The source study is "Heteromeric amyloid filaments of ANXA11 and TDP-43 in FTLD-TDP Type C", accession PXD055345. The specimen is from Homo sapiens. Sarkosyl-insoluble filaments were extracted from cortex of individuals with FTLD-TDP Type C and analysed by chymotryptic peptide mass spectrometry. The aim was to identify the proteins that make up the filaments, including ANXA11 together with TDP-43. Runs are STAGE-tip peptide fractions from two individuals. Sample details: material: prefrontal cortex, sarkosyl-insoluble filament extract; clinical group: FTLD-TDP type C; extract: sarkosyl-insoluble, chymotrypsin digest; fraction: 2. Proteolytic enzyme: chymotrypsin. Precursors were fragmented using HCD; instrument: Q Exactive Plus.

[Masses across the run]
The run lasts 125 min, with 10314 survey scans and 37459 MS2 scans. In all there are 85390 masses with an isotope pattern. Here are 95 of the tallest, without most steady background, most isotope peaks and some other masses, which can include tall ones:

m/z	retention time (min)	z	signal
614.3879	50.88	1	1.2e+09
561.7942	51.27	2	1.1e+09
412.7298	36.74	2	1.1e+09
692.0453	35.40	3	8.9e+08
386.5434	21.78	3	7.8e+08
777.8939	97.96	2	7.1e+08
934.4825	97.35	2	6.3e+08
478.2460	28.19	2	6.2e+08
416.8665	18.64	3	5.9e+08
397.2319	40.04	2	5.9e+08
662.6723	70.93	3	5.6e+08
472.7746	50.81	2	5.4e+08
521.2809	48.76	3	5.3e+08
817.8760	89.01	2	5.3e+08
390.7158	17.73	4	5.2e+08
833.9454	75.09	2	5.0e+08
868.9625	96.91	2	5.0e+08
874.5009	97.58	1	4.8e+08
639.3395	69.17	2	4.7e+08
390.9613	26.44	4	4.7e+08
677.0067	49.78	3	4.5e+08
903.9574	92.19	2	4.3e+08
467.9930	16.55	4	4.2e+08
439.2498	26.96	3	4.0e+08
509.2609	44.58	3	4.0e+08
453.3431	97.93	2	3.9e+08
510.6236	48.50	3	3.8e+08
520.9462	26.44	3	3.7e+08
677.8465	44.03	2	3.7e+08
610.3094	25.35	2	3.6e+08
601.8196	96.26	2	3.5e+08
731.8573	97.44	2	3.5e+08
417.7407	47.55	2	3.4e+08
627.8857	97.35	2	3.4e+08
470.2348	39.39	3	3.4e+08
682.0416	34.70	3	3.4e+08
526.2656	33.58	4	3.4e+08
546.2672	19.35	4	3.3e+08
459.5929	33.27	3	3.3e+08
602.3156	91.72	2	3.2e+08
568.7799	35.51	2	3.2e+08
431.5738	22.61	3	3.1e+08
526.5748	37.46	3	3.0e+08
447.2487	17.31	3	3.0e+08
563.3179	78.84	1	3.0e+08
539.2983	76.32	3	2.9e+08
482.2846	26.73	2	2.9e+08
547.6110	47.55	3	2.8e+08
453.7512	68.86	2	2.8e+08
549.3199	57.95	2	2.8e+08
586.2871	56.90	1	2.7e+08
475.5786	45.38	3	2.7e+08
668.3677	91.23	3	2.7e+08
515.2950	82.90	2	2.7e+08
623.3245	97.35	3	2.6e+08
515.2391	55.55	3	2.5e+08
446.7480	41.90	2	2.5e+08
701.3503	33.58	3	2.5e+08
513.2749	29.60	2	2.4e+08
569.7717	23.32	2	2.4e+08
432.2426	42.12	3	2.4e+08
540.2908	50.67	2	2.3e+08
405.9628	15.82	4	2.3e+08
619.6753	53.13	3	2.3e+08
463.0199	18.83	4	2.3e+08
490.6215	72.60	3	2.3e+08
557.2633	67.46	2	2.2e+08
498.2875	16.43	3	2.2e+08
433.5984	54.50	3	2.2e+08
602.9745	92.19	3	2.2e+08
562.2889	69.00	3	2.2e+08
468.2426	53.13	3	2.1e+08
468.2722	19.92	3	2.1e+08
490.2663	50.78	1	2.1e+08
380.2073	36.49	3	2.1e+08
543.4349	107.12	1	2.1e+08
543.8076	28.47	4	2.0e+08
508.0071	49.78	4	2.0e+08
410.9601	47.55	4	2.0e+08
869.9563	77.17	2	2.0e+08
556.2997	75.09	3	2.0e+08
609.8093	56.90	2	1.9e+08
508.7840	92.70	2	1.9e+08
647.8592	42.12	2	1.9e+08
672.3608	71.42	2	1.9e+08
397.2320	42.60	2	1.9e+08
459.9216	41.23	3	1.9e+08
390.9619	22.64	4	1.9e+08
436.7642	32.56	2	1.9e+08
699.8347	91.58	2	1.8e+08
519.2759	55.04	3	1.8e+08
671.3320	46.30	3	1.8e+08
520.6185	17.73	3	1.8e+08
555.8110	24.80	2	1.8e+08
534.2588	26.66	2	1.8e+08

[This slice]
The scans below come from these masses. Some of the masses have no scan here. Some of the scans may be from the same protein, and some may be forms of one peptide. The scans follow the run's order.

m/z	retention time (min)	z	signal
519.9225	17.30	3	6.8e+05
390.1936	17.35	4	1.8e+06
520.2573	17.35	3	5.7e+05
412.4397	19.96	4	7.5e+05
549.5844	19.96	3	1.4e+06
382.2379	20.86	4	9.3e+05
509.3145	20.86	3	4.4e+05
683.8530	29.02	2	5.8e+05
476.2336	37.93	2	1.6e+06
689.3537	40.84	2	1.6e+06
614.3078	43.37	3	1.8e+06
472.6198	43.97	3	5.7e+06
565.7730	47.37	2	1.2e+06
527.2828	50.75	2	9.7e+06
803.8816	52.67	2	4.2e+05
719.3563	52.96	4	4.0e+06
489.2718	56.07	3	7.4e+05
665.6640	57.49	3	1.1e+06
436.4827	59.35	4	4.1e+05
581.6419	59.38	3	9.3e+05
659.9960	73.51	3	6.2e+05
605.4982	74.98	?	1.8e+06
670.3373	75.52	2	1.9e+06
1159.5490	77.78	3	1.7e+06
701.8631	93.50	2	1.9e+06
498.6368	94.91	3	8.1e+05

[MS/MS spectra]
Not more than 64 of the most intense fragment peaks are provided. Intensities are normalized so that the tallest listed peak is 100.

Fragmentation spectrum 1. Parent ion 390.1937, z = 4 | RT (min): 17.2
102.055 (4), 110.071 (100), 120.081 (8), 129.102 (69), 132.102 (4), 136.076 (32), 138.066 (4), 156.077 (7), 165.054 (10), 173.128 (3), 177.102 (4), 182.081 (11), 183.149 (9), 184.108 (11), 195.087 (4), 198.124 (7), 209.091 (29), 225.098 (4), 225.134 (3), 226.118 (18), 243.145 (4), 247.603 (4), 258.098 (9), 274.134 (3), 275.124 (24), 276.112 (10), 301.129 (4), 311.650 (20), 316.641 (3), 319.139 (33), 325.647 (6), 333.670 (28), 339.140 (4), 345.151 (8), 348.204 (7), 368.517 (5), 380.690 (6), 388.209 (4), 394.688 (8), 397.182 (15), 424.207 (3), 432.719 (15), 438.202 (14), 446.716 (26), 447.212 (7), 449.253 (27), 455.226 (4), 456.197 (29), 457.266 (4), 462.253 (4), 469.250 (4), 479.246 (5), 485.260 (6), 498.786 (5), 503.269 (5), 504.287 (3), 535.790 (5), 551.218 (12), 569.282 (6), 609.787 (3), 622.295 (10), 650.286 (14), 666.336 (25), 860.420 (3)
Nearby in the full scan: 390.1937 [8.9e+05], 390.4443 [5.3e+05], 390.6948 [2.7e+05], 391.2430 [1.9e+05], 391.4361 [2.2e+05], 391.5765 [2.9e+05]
Assignment: NKPDSHGGVPIHHY 98%
From: Neural cell adhesion molecule 2 (NCAM2, O15394)
Fragment assignments: 110.071 imm(H), 136.076 imm(Y), 182.081 y1, 195.087 internal-HG, 225.098 internal-SH, 225.134 b2-18, 226.118 b2-17, 243.145 b2, 275.124 internal-HH, 301.129 y2-18, 319.139 y2, 333.670 y5^2, 339.140 internal-SHGG, 348.204 internal-PIH, 368.517 y10^3, 388.209 internal-IHH, 397.182 b8^2, 438.202 b4-17, 446.716 b9^2, 455.226 b4, 456.197 y3, 485.260 internal-PIHH, 551.218 internal-PDSHGG, 569.282 y4, 609.787 y11^2, 666.336 y5

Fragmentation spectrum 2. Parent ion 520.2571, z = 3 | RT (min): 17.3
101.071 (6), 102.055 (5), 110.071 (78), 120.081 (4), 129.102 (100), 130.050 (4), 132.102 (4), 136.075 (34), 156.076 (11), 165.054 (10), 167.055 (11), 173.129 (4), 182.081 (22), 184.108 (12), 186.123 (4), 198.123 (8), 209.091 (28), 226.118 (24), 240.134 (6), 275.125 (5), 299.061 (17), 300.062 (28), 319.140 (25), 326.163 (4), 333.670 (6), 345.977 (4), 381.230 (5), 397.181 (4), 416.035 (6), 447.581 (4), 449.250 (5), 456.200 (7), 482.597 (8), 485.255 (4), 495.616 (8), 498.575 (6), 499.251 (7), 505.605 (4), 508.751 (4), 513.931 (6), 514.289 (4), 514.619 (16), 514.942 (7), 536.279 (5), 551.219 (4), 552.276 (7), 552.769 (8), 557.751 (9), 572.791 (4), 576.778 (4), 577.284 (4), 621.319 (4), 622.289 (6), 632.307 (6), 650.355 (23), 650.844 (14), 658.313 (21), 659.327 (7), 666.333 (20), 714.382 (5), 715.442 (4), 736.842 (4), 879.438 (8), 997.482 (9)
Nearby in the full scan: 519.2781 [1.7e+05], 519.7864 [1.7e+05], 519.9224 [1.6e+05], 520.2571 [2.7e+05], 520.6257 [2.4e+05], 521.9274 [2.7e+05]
Assignment: NKPDSHGGVPIHHY picked at isotope +1 99%
From: Neural cell adhesion molecule 2 (NCAM2, O15394)
Fragment assignments: 110.071 imm(H), 136.075 imm(Y), 182.081 y1, 226.118 b2-17, 319.140 y2, 333.670 y5^2, 397.181 b8^2, 456.200 y3, 508.751 y9^2, 551.219 internal-PDSHGG, 552.276 y10^2, 658.313 y12^2, 666.333 y5, 879.438 y8

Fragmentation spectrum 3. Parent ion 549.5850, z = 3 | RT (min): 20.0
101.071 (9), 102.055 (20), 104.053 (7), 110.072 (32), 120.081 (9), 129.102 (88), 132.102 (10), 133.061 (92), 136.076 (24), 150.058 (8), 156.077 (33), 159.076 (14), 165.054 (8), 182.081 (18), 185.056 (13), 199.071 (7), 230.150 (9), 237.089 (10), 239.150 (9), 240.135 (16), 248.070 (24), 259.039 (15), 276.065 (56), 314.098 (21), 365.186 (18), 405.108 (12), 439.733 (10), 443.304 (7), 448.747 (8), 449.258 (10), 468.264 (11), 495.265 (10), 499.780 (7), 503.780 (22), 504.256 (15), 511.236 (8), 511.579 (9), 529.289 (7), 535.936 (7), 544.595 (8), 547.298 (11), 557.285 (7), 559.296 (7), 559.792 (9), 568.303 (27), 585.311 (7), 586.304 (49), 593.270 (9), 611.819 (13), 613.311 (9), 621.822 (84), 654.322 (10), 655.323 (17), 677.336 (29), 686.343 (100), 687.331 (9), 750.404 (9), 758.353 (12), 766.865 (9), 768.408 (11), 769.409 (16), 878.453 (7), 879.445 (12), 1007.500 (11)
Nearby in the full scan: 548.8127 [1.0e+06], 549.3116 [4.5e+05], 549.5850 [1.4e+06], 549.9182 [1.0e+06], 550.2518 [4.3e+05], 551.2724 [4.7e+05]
Assignment: DC[+57.0215]EAASRIGGHQKSM 99%
From: Neural cell adhesion molecule 2 (NCAM2, O15394)
Fragment assignments: 101.071 imm(Q), 102.055 imm(E), 104.053 imm(M), 110.072 imm(H), 150.058 y1, 237.089 y2, 248.070 a2, 276.065 b2, 365.186 y3, 405.108 b3, 586.304 y11^2, 613.311 y12-17^2, 621.822 y12^2, 677.336 y13-18^2, 686.343 y13^2, 687.331 y6

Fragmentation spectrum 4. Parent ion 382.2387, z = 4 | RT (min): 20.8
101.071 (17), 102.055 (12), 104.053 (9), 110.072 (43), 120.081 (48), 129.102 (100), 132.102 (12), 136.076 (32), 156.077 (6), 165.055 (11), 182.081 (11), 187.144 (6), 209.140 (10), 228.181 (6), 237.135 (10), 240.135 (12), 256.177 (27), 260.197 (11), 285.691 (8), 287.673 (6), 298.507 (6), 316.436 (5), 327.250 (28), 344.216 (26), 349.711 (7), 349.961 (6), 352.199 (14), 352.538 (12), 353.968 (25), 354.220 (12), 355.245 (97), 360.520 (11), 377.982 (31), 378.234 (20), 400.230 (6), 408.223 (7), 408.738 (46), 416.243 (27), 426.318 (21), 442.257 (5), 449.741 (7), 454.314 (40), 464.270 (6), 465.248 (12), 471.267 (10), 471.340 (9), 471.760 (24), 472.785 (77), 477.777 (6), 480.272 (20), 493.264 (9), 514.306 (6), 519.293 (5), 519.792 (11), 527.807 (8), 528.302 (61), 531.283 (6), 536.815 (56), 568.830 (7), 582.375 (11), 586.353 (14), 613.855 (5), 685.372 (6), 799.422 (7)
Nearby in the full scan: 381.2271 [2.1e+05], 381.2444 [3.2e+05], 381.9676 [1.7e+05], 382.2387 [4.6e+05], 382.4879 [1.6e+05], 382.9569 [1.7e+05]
Assignment: RVVVQKEGVRSRL 99%
From: Neural cell adhesion molecule 2 (NCAM2, O15394)
Fragment assignments: 101.071 imm(Q), 102.055 imm(E), 120.081 b2-17^2, 132.102 y1, 228.181 a2, 256.177 b2, 327.250 a3, 344.216 y6^2, 355.245 b3, 377.982 prec-17^4, 378.234 prec-17^4 iso1, 400.230 internal-GVRS, 408.738 y7^2, 426.318 a4, 454.314 b4, 464.270 y8-17^2, 472.785 y8^2, 514.306 y4-17, 527.807 y9-18^2, 528.302 y9-17^2, 536.815 y9^2, 582.375 b5, 586.353 y10^2

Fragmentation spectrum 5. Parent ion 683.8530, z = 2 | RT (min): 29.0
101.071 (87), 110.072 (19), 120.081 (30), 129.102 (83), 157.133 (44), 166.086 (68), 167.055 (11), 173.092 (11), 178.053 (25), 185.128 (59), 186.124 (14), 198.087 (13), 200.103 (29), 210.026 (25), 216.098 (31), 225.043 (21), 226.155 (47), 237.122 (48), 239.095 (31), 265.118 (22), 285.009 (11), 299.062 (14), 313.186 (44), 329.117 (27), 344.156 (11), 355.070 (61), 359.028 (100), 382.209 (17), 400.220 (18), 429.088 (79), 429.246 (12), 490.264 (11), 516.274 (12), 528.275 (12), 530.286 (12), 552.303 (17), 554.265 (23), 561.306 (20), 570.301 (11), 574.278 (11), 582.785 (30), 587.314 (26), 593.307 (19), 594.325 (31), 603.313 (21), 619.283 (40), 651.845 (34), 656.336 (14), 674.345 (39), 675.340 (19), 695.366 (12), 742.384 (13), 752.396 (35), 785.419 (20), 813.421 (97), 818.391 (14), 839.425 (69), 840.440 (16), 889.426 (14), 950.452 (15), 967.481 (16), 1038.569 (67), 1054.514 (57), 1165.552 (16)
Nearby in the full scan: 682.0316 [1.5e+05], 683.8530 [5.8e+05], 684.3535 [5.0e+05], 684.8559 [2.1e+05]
Assignment: IAQSQSGTGKTAAF 99%
From: ATP-dependent RNA helicase DDX19A (DDX19A, Q9NUU7) (or a close relative)
Fragment assignments: 101.071 imm(Q), 120.081 imm(F), 157.133 a2, 166.086 y1, 185.128 b2, 198.087 internal-GTG-18, 216.098 internal-GTG, 237.122 y2, 313.186 b3, 344.156 internal-QSQ, 382.209 b4-18, 400.220 b4, 528.275 b5, 582.785 y12-18^2, 594.325 y6, 675.340 prec-17^2, 695.366 y7, 752.396 y8, 839.425 y9, 950.452 y10-17, 967.481 y10, 1054.514 y11, 1165.552 y12-17

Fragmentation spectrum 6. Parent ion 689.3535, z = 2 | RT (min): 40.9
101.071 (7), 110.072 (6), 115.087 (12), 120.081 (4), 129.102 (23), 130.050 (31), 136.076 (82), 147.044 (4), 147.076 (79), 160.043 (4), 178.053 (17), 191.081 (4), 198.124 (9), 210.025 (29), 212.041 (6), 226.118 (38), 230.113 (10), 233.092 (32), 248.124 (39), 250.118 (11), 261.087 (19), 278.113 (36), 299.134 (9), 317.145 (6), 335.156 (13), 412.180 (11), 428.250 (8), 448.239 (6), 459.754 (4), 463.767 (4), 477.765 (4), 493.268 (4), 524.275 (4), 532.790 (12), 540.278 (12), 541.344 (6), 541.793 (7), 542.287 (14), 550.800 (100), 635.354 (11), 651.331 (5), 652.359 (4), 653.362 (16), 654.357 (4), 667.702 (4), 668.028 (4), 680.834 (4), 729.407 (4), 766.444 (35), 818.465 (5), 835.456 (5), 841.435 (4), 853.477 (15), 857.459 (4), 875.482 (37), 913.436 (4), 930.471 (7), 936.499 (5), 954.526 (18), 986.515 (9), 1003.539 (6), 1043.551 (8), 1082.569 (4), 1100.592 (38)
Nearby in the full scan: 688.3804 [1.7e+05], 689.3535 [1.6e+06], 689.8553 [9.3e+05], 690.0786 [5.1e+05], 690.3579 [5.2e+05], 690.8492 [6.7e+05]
Assignment: YNPQGEKIISTQ 99%
From: Neural cell adhesion molecule 2 (NCAM2, O15394)
Fragment assignments: 101.071 imm(Q), 130.050 y1-17, 136.076 imm(Y), 147.076 y1, 198.124 internal-PQ-28, 226.118 internal-PQ, 230.113 y2-18, 248.124 y2, 250.118 a2, 261.087 b2-17, 278.113 b2, 317.145 y3-18, 335.156 y3, 412.180 internal-PQGE, 428.250 internal-GEKI, 448.239 y4, 493.268 y9-18^2, 540.278 internal-PQGEK, 541.793 y10-18^2, 542.287 y10-17^2, 550.800 y10^2, 653.362 internal-PQGEKI, 680.834 prec-17^2, 818.465 y7, 875.482 y8, 913.436 b8-17, 930.471 b8, 986.515 y9-17, 1003.539 y9, 1043.551 b9, 1100.592 y10

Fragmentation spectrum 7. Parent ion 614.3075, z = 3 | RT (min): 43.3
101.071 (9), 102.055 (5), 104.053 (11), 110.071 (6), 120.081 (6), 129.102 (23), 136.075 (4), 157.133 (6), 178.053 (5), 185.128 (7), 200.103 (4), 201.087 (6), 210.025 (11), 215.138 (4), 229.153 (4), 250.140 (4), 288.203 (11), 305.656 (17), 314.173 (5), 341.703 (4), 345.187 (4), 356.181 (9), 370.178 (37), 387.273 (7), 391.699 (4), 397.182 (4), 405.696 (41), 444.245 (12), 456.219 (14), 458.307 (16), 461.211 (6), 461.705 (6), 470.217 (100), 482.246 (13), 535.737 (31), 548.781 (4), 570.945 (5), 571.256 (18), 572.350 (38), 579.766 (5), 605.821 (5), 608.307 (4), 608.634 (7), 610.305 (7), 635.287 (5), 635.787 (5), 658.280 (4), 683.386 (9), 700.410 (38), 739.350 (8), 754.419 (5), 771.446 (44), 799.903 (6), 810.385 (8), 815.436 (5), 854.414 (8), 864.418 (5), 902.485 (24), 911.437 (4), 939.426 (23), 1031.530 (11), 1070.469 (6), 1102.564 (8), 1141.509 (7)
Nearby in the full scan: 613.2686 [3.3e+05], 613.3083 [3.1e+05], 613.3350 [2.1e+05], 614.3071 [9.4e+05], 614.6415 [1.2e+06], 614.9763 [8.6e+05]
Assignment: TSRHQEAEMAQNAVRL 99%
From: Catenin beta-1 (CTNNB1, P35222)
Fragment assignments: 101.071 imm(Q), 102.055 imm(E), 104.053 imm(M), 110.071 imm(H), 200.103 internal-AQ, 201.087 internal-EA, 288.203 y2, 305.656 b5^2, 345.187 b3, 370.178 b6^2, 387.273 y3, 397.182 b7-17^2, 405.696 b7^2, 458.307 y4, 461.211 b8-18^2, 461.705 b8-17^2, 470.217 b8^2, 482.246 b4, 535.737 b9^2, 571.256 b10^2, 572.350 y5, 608.307 prec-18^3, 608.634 prec-17^3, 610.305 b5, 635.287 b11^2, 635.787 b11^2 iso1, 683.386 y6-17, 700.410 y6, 739.350 b6, 754.419 y7-17, 771.446 y7, 810.385 b7, 902.485 y8, 911.437 a8, 939.426 b8, 1031.530 y9, 1070.469 b9, 1102.564 y10, 1141.509 b10

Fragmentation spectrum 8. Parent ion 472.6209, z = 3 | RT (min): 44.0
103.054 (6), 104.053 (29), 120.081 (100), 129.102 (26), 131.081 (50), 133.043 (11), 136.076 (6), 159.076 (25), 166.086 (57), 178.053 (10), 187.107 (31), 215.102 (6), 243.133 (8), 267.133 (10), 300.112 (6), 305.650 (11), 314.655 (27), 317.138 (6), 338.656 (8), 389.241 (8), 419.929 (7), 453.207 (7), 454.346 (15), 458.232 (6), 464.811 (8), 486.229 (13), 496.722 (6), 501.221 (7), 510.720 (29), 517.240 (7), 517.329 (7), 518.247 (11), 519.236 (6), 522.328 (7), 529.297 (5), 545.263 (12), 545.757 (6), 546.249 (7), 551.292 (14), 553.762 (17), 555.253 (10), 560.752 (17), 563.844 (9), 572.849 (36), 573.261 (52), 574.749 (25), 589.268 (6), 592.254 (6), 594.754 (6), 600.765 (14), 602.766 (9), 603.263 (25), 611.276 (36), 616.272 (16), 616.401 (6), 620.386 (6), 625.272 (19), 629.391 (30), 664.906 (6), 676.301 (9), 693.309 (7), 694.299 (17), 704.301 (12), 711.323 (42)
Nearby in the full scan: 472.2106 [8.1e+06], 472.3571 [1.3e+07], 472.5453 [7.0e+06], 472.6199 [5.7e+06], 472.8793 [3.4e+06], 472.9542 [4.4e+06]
Assignment: SALTDKAIVKKEL 99%
From: Phospholipase A and acyltransferase 3 (PLAAT3, P53816)
Fragment assignments: 131.081 a2, 159.076 b2, 243.133 y2-18, 389.241 y3, 419.929 y11^3, 464.811 y8^2, 517.329 y4, 522.328 y9^2, 563.844 y10-18^2, 572.849 y10^2, 616.401 y5, 620.386 y11-18^2, 629.391 y11^2, 664.906 y12^2

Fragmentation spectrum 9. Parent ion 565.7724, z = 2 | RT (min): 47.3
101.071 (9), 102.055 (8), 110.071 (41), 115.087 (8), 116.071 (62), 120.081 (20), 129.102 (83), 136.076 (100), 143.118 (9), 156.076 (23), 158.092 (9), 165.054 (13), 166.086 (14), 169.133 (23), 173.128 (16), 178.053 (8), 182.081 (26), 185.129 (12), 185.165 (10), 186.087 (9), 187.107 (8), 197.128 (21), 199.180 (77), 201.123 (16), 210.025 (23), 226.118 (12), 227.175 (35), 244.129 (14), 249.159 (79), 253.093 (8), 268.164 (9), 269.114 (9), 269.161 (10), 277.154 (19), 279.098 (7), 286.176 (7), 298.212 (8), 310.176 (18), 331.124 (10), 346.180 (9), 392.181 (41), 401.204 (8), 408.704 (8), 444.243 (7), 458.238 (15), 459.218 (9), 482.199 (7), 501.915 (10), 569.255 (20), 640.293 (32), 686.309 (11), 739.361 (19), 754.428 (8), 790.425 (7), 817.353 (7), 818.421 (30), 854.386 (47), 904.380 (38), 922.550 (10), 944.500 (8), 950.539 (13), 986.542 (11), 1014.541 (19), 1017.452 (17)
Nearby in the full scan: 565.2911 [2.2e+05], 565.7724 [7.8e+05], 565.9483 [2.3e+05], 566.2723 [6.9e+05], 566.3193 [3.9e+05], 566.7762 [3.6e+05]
Assignment: LYDVAGSDKY 99%
From: Phospholipase A and acyltransferase 3 (PLAAT3, P53816)
Fragment assignments: 136.076 imm(Y), 182.081 y1, 249.159 a2, 277.154 b2, 310.176 y2, 331.124 internal-AGSD, 392.181 b3, 569.255 y5, 640.293 y6, 739.361 y7, 854.386 y8, 1017.452 y9

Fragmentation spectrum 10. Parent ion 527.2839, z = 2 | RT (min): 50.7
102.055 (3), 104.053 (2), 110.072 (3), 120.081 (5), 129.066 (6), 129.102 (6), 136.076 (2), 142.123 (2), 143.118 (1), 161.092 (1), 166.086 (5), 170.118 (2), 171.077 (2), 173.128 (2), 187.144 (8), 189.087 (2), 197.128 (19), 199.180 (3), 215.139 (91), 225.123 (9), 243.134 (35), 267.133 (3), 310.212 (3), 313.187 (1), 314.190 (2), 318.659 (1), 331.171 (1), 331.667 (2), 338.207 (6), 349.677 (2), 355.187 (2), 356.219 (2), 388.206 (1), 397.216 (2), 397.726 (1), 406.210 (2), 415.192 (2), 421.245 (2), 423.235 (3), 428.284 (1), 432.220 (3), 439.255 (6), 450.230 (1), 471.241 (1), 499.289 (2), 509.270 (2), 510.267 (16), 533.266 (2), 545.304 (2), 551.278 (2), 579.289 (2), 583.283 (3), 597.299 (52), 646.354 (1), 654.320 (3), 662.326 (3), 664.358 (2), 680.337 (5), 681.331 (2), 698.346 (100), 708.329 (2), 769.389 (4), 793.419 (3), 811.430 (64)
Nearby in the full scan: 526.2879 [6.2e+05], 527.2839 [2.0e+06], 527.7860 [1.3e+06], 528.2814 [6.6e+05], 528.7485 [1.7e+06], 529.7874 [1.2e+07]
Assignment: EIITSSRTF 99%
From: Pleckstrin homology domain-containing family A member 2 (PLEKHA2, Q9HB19)
Fragment assignments: 102.055 a1, 120.081 imm(F), 161.092 internal-TS-28, 166.086 y1, 171.077 internal-TS-18, 189.087 internal-TS, 215.139 a2, 225.123 b2-18, 243.134 b2, 267.133 y2, 331.171 internal-SSR, 338.207 b3-18, 349.677 y6^2, 356.219 b3, 397.216 y7-18^2, 406.210 y3-17, 423.235 y3, 432.220 internal-TSSR, 439.255 b4-18, 510.267 y4, 579.289 y5-18, 597.299 y5, 680.337 y6-18, 698.346 y6, 793.419 y7-18, 811.430 y7

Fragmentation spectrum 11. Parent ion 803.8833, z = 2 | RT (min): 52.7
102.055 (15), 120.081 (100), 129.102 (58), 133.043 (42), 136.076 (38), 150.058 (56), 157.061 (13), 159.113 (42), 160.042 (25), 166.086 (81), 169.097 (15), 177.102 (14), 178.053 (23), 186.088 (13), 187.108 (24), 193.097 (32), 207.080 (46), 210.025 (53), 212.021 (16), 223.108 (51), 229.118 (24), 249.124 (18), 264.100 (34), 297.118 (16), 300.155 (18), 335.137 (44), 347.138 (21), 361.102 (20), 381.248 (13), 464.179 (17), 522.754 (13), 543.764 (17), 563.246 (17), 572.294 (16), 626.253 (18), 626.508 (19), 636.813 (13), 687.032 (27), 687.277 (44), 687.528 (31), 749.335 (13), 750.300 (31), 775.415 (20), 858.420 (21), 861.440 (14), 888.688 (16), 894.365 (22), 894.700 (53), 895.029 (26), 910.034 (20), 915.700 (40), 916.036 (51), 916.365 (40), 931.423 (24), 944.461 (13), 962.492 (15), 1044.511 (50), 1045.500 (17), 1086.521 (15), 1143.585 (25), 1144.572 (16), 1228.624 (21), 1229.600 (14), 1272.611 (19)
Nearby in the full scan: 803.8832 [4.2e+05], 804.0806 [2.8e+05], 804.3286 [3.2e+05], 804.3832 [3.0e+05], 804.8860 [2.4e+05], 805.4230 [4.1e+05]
Assignment: SVC[+57.0215]SSNKPAIVEAGGM 99%
From: Catenin beta-1 (CTNNB1, P35222)
Fragment assignments: 102.055 imm(E), 133.043 imm(C(cam)), 150.058 y1, 159.113 a2, 169.097 b2-18, 186.088 internal-AGG, 187.108 b2, 207.080 y2, 264.100 y3, 300.155 internal-VEA, 335.137 y4, 347.138 b3, 381.248 internal-PAIV, 464.179 y5, 522.754 b10^2, 563.246 y6, 572.294 b11^2, 636.813 b12^2, 931.423 b9, 1044.511 b10, 1143.585 b11, 1272.611 b12

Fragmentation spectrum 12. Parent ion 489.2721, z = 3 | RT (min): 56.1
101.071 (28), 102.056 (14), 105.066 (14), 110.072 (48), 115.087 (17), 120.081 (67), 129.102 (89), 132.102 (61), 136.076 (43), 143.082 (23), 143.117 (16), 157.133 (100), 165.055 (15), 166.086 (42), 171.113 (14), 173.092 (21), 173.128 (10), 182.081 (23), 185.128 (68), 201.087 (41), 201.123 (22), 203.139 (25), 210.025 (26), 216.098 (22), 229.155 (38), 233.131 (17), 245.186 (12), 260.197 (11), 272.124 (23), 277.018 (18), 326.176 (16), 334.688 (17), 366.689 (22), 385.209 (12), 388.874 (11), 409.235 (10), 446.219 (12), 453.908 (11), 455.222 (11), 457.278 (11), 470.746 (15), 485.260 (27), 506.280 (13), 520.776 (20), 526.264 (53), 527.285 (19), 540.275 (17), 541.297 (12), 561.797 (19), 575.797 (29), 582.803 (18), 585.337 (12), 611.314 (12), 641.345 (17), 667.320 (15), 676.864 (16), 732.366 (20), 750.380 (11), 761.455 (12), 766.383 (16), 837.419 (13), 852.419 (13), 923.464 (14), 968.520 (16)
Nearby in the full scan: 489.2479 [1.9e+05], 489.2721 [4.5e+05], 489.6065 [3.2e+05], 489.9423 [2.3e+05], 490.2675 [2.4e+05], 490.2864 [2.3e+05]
Assignment: AAELSKEGHQVALL 85%; else LAAELSKEGHQVAL 5%
Different peptides fit this precursor.
Fragment assignments (top candidate): 101.071 imm(Q), 102.056 imm(E), 110.072 imm(H), 115.087 a2, 132.102 y1, 143.082 b2, 245.186 y2, 272.124 b3, 385.209 b4, 526.264 b10^2, 575.797 b11^2, 611.314 b12^2, 923.464 b9

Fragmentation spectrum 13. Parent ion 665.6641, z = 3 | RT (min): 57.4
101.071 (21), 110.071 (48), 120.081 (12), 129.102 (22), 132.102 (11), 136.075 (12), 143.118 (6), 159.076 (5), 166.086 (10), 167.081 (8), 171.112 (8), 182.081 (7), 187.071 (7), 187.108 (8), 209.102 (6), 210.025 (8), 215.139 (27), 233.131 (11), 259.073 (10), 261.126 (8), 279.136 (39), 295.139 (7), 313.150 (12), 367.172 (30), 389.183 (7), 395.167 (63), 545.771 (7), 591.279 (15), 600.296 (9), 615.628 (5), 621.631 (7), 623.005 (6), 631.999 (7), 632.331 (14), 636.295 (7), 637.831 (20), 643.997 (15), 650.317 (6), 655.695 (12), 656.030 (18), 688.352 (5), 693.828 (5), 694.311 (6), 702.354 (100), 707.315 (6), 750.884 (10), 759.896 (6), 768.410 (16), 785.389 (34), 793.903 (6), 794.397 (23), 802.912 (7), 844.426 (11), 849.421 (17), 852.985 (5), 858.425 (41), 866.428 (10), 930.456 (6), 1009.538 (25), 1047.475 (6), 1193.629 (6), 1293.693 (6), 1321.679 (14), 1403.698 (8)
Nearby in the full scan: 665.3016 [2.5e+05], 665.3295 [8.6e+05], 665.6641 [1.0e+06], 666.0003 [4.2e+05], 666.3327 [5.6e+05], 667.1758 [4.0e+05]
Assignment: DAAHPTNVQRLAEPSQM[+15.9949]L picked at isotope +1 99%
From: Catenin beta-1 (CTNNB1, P35222)
Fragment assignments: 101.071 imm(Q), 110.071 imm(H), 132.102 y1, 159.076 a2, 187.071 b2, 209.102 internal-AH, 215.139 y2-64, 261.126 y2-18, 279.136 y2, 295.139 internal-PTN-18, 313.150 internal-PTN, 367.172 a4, 389.183 y3-18, 395.167 b4, 545.771 b10^2, 591.279 y5, 637.831 b12^2, 643.997 prec-64^3, 702.354 b13^2, 707.315 b7, 750.884 b14^2, 785.389 b15-18^2, 794.397 b15^2, 849.421 b16-18^2, 858.425 b16^2, 1403.698 b13

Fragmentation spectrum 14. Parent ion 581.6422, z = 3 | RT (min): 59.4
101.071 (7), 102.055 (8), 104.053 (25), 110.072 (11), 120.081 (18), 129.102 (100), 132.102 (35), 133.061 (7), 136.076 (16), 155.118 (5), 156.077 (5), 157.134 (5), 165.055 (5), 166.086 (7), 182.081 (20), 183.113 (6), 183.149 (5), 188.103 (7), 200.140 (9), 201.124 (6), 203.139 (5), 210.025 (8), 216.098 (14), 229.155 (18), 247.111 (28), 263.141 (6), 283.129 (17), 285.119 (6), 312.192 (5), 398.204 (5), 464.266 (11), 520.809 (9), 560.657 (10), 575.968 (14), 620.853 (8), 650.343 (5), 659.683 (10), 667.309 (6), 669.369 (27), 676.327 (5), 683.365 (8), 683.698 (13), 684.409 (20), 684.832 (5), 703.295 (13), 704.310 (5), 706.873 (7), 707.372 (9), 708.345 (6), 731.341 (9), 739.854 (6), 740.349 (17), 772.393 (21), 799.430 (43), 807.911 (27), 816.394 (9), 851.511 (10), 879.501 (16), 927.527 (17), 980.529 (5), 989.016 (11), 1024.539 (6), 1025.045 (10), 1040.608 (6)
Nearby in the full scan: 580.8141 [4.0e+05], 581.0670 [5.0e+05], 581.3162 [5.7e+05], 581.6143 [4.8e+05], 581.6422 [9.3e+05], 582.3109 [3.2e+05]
Assignment: KAMGDAEIKDGERLPL 99%
From: Coatomer subunit beta' (COPB2, P35606)
Fragment assignments: 102.055 imm(E), 104.053 imm(M), 132.102 y1, 183.113 b2-17, 200.140 b2, 229.155 y2, 464.266 y8^2, 520.809 y9^2, 575.968 prec-17^3, 620.853 y11^2, 684.409 y6, 706.873 y13^2, 707.372 y13^2 iso1, 772.393 y14^2, 799.430 y7, 807.911 y15^2, 816.394 b8, 927.527 y8, 1040.608 y9

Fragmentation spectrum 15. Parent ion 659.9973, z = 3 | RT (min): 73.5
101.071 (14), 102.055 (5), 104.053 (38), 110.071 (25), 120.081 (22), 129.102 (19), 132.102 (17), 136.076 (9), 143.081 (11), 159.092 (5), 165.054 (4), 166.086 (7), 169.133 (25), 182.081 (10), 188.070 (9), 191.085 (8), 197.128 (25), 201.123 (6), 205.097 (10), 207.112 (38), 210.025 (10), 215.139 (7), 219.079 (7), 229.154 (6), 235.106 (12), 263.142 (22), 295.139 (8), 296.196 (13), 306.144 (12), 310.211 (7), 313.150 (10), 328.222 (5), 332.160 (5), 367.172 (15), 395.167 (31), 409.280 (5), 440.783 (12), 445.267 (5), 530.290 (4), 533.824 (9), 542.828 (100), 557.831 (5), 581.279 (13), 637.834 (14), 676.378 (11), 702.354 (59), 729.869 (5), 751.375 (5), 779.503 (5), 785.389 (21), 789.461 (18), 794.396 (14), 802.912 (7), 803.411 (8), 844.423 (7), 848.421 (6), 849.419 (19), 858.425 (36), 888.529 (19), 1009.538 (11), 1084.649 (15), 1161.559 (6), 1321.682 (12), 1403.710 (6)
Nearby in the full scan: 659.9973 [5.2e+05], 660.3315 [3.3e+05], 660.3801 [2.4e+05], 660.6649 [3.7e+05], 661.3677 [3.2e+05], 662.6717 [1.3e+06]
Assignment: DAAHPTNVQRLAEPSQML 90%
From: Catenin beta-1 (CTNNB1, P35222)
Fragment assignments: 101.071 imm(Q), 102.055 imm(E), 104.053 imm(M), 110.071 imm(H), 132.102 y1, 263.142 y2, 295.139 internal-PTN-18, 313.150 internal-PTN, 367.172 a4, 395.167 b4, 637.834 b12^2, 702.354 b13^2, 785.389 b15-18^2, 794.396 b15^2, 849.419 b16-18^2, 858.425 b16^2, 1403.710 b13
Probably co-isolated: SFPVVIKNKTW, 2+, precursor 659.88. Ions: 205.097 y1, 235.106 b2, 306.144 y2, 332.160 b3, 676.378 y5, 789.461 y6, 888.529 y7, 1084.649 y9

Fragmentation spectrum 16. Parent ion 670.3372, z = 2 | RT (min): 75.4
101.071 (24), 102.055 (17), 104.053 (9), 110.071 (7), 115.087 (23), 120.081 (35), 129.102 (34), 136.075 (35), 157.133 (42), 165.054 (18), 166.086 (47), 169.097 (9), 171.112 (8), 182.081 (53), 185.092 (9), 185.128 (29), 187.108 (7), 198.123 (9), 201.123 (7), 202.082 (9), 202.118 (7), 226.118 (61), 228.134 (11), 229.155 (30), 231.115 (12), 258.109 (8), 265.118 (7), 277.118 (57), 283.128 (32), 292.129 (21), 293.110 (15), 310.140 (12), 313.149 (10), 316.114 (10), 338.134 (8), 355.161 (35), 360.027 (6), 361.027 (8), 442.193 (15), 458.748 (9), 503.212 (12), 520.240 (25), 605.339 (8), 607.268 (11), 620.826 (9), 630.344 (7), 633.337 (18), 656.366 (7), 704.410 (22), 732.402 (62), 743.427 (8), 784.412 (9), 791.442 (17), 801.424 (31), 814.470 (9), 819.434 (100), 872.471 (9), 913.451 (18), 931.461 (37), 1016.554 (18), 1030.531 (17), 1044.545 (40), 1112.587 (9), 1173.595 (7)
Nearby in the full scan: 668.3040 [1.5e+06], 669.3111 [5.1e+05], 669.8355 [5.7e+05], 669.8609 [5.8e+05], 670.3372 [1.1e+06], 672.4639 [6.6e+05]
Assignment: TFREVVSPQEF picked at isotope +1 99%
From: Neural cell adhesion molecule 2 (NCAM2, O15394)
Fragment assignments: 101.071 imm(Q), 102.055 imm(E), 120.081 imm(F), 166.086 y1, 231.115 b2-18, 277.118 y2-18, 313.149 internal-SPQ, 355.161 internal-PQE, 442.193 internal-SPQE, 458.748 b8^2, 503.212 y4-17, 520.240 y4, 605.339 a5, 607.268 y5, 633.337 b5, 704.410 a6, 732.402 b6, 791.442 a7, 801.424 b7-18, 819.434 b7, 1016.554 a9, 1044.545 b9, 1173.595 b10

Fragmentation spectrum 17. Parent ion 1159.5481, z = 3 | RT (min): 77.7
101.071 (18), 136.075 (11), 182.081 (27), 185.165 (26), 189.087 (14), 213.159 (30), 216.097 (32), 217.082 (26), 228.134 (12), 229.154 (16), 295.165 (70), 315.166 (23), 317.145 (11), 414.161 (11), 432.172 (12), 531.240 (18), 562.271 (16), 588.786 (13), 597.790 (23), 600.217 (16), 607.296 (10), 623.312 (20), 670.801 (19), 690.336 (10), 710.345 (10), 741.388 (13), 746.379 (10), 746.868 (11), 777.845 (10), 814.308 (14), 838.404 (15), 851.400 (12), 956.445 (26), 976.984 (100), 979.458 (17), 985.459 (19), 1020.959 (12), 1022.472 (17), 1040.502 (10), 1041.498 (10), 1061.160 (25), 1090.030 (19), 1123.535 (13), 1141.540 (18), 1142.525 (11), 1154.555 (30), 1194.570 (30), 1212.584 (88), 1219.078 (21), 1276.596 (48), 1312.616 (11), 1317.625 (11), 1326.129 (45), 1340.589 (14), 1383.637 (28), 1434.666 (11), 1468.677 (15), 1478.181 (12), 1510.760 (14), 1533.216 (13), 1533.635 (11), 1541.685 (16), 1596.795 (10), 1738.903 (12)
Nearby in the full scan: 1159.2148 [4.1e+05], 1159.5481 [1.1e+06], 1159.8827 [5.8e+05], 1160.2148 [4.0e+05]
Assignment: LDSGIHSGATTTAPSLSGKGNPEEEDVDTSQVLY picked at isotope +1 98%
From: Catenin beta-1 (CTNNB1, P35222)
Fragment assignments: 101.071 imm(Q), 136.075 imm(Y), 182.081 y1, 185.165 internal-VL-28, 189.087 internal-TS, 213.159 internal-VL, 216.097 internal-SQ, 217.082 internal-DT, 228.134 internal-QV, 295.165 y2, 315.166 internal-SQV, 317.145 internal-TSQ, 432.172 internal-DTSQ, 562.271 b12-18^2, 597.790 b13-18^2, 600.217 internal-PEEED, 623.312 b6, 710.345 b7, 746.379 b16-18^2, 838.404 b9, 976.984 b21^2, 1040.502 b11, 1041.498 b11 iso1, 1090.030 b23^2, 1123.535 b12-18, 1141.540 b12, 1154.555 b24^2, 1194.570 b13-18, 1212.584 b13, 1219.078 b25^2, 1276.596 b26^2, 1317.625 b27-17^2, 1326.129 b27^2, 1383.637 b28^2, 1468.677 b30-18^2, 1596.795 b17

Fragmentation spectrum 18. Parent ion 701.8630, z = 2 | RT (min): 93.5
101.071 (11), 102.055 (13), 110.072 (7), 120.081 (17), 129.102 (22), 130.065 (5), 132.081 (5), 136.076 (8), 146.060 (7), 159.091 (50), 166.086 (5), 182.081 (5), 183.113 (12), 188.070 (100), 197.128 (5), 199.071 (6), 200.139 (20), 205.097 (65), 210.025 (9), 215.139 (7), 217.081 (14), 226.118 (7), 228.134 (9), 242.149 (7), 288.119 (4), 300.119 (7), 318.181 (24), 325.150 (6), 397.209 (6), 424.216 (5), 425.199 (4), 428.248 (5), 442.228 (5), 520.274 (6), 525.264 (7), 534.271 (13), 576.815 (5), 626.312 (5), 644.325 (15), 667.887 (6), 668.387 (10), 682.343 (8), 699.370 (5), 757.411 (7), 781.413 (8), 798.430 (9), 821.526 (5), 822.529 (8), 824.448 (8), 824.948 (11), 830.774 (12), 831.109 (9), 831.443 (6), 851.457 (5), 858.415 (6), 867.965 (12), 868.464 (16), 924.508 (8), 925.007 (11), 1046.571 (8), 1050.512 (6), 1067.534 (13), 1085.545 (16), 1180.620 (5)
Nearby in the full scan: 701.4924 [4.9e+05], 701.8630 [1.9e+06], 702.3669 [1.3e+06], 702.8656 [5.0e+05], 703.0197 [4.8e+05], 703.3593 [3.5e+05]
Assignment: QVDVKEVASEIW 99%
From: Neural cell adhesion molecule 2 (NCAM2, O15394)
Fragment assignments: 101.071 a1, 102.055 imm(E), 159.091 imm(W), 200.139 a2, 205.097 y1, 228.134 b2, 288.119 internal-ASE, 318.181 y2, 325.150 b3-18, 424.216 b4-18, 425.199 b4-17, 428.248 internal-KEVA, 442.228 b4, 534.271 b10-18^2, 682.343 b6-17, 699.370 b6, 781.413 b7-17, 798.430 b7, 851.457 b8-18, 1067.534 b10-18, 1085.545 b10, 1180.620 b11-18

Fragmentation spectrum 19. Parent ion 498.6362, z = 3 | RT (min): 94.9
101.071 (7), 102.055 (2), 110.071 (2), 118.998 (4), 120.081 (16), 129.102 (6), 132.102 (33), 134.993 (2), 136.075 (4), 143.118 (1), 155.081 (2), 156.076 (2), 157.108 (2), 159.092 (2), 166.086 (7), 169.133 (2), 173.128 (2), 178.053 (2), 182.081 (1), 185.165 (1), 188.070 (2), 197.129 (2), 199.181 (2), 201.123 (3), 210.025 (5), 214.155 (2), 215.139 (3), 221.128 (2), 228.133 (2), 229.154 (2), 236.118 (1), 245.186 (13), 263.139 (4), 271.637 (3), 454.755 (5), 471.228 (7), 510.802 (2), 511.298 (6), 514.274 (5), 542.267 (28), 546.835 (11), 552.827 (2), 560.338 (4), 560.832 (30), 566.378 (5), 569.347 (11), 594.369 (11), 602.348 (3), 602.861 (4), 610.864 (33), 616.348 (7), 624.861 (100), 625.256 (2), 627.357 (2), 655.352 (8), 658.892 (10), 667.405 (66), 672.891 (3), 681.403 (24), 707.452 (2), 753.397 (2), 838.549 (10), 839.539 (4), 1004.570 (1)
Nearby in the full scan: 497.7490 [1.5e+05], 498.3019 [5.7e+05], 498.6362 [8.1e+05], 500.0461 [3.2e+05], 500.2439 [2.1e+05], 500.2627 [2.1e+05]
Assignment: REQGAIPRLVQLL picked at isotope +1 99%
From: Catenin beta-1 (CTNNB1, P35222)
Fragment assignments: 101.071 imm(Q), 102.055 imm(E), 132.102 y1, 228.133 internal-VQ, 236.118 b4^2, 245.186 y2, 271.637 b5^2, 454.755 b8^2, 471.228 b4, 511.298 b9^2, 514.274 a5, 542.267 b5, 560.832 b10^2, 594.369 internal-PRLVQ, 616.348 b11-17^2, 624.861 b11^2, 627.357 a6, 655.352 b6, 672.891 b12-17^2, 681.403 b12^2, 707.452 internal-PRLVQL, 838.549 y7, 1004.570 b9-17

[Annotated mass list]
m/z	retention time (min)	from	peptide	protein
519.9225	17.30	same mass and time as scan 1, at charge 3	NKPDSHGGVPIHHY	NCAM2
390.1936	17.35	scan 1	NKPDSHGGVPIHHY	NCAM2
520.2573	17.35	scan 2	NKPDSHGGVPIHHY picked at isotope +1	NCAM2
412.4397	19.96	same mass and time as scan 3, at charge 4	DC[+57.0215]EAASRIGGHQKSM	NCAM2
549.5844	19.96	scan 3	DC[+57.0215]EAASRIGGHQKSM	NCAM2
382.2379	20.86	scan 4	RVVVQKEGVRSRL	NCAM2
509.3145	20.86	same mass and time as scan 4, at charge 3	RVVVQKEGVRSRL	NCAM2
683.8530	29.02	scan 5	IAQSQSGTGKTAAF	DDX19A (or a close relative)
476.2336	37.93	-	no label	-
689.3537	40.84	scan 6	YNPQGEKIISTQ	NCAM2
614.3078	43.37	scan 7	TSRHQEAEMAQNAVRL	CTNNB1
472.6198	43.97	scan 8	SALTDKAIVKKEL	PLAAT3
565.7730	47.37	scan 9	LYDVAGSDKY	PLAAT3
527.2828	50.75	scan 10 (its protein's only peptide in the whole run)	EIITSSRTF	PLEKHA2 (rests on one peptide)
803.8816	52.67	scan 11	SVC[+57.0215]SSNKPAIVEAGGM	CTNNB1
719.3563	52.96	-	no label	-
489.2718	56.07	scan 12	AAELSKEGHQVALL	-
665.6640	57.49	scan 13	DAAHPTNVQRLAEPSQM[+15.9949]L picked at isotope +1	CTNNB1
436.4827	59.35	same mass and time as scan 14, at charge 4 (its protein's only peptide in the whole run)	KAMGDAEIKDGERLPL	COPB2 (rests on one peptide)
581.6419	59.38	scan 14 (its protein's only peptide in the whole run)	KAMGDAEIKDGERLPL	COPB2 (rests on one peptide)
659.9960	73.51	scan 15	DAAHPTNVQRLAEPSQML	CTNNB1
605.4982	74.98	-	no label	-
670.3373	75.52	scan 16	TFREVVSPQEF picked at isotope +1	NCAM2
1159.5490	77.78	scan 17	LDSGIHSGATTTAPSLSGKGNPEEEDVDTSQVLY picked at isotope +1	CTNNB1
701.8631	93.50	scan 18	QVDVKEVASEIW	NCAM2
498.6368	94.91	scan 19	REQGAIPRLVQLL picked at isotope +1	CTNNB1

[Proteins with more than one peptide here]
- Scans 1, 2, 3, 4, 6, 16 and 18: 6 peptides of Neural cell adhesion molecule 2 (NCAM2, O15394). These scans cover residues 54-78, 116-126, 379-393 and 517-542 of its 837 residues.
- Scans 7, 11, 13, 15, 17 and 19: 5 peptides of Catenin beta-1 (CTNNB1, P35222). These scans cover residues 31-64, 115-132, 348-363, 472-487 and 528-540 of its 781 residues.
- Scans 8 and 9: 2 peptides of Phospholipase A and acyltransferase 3 (PLAAT3, P53816). These scans cover residues 52-74 of its 162 residues.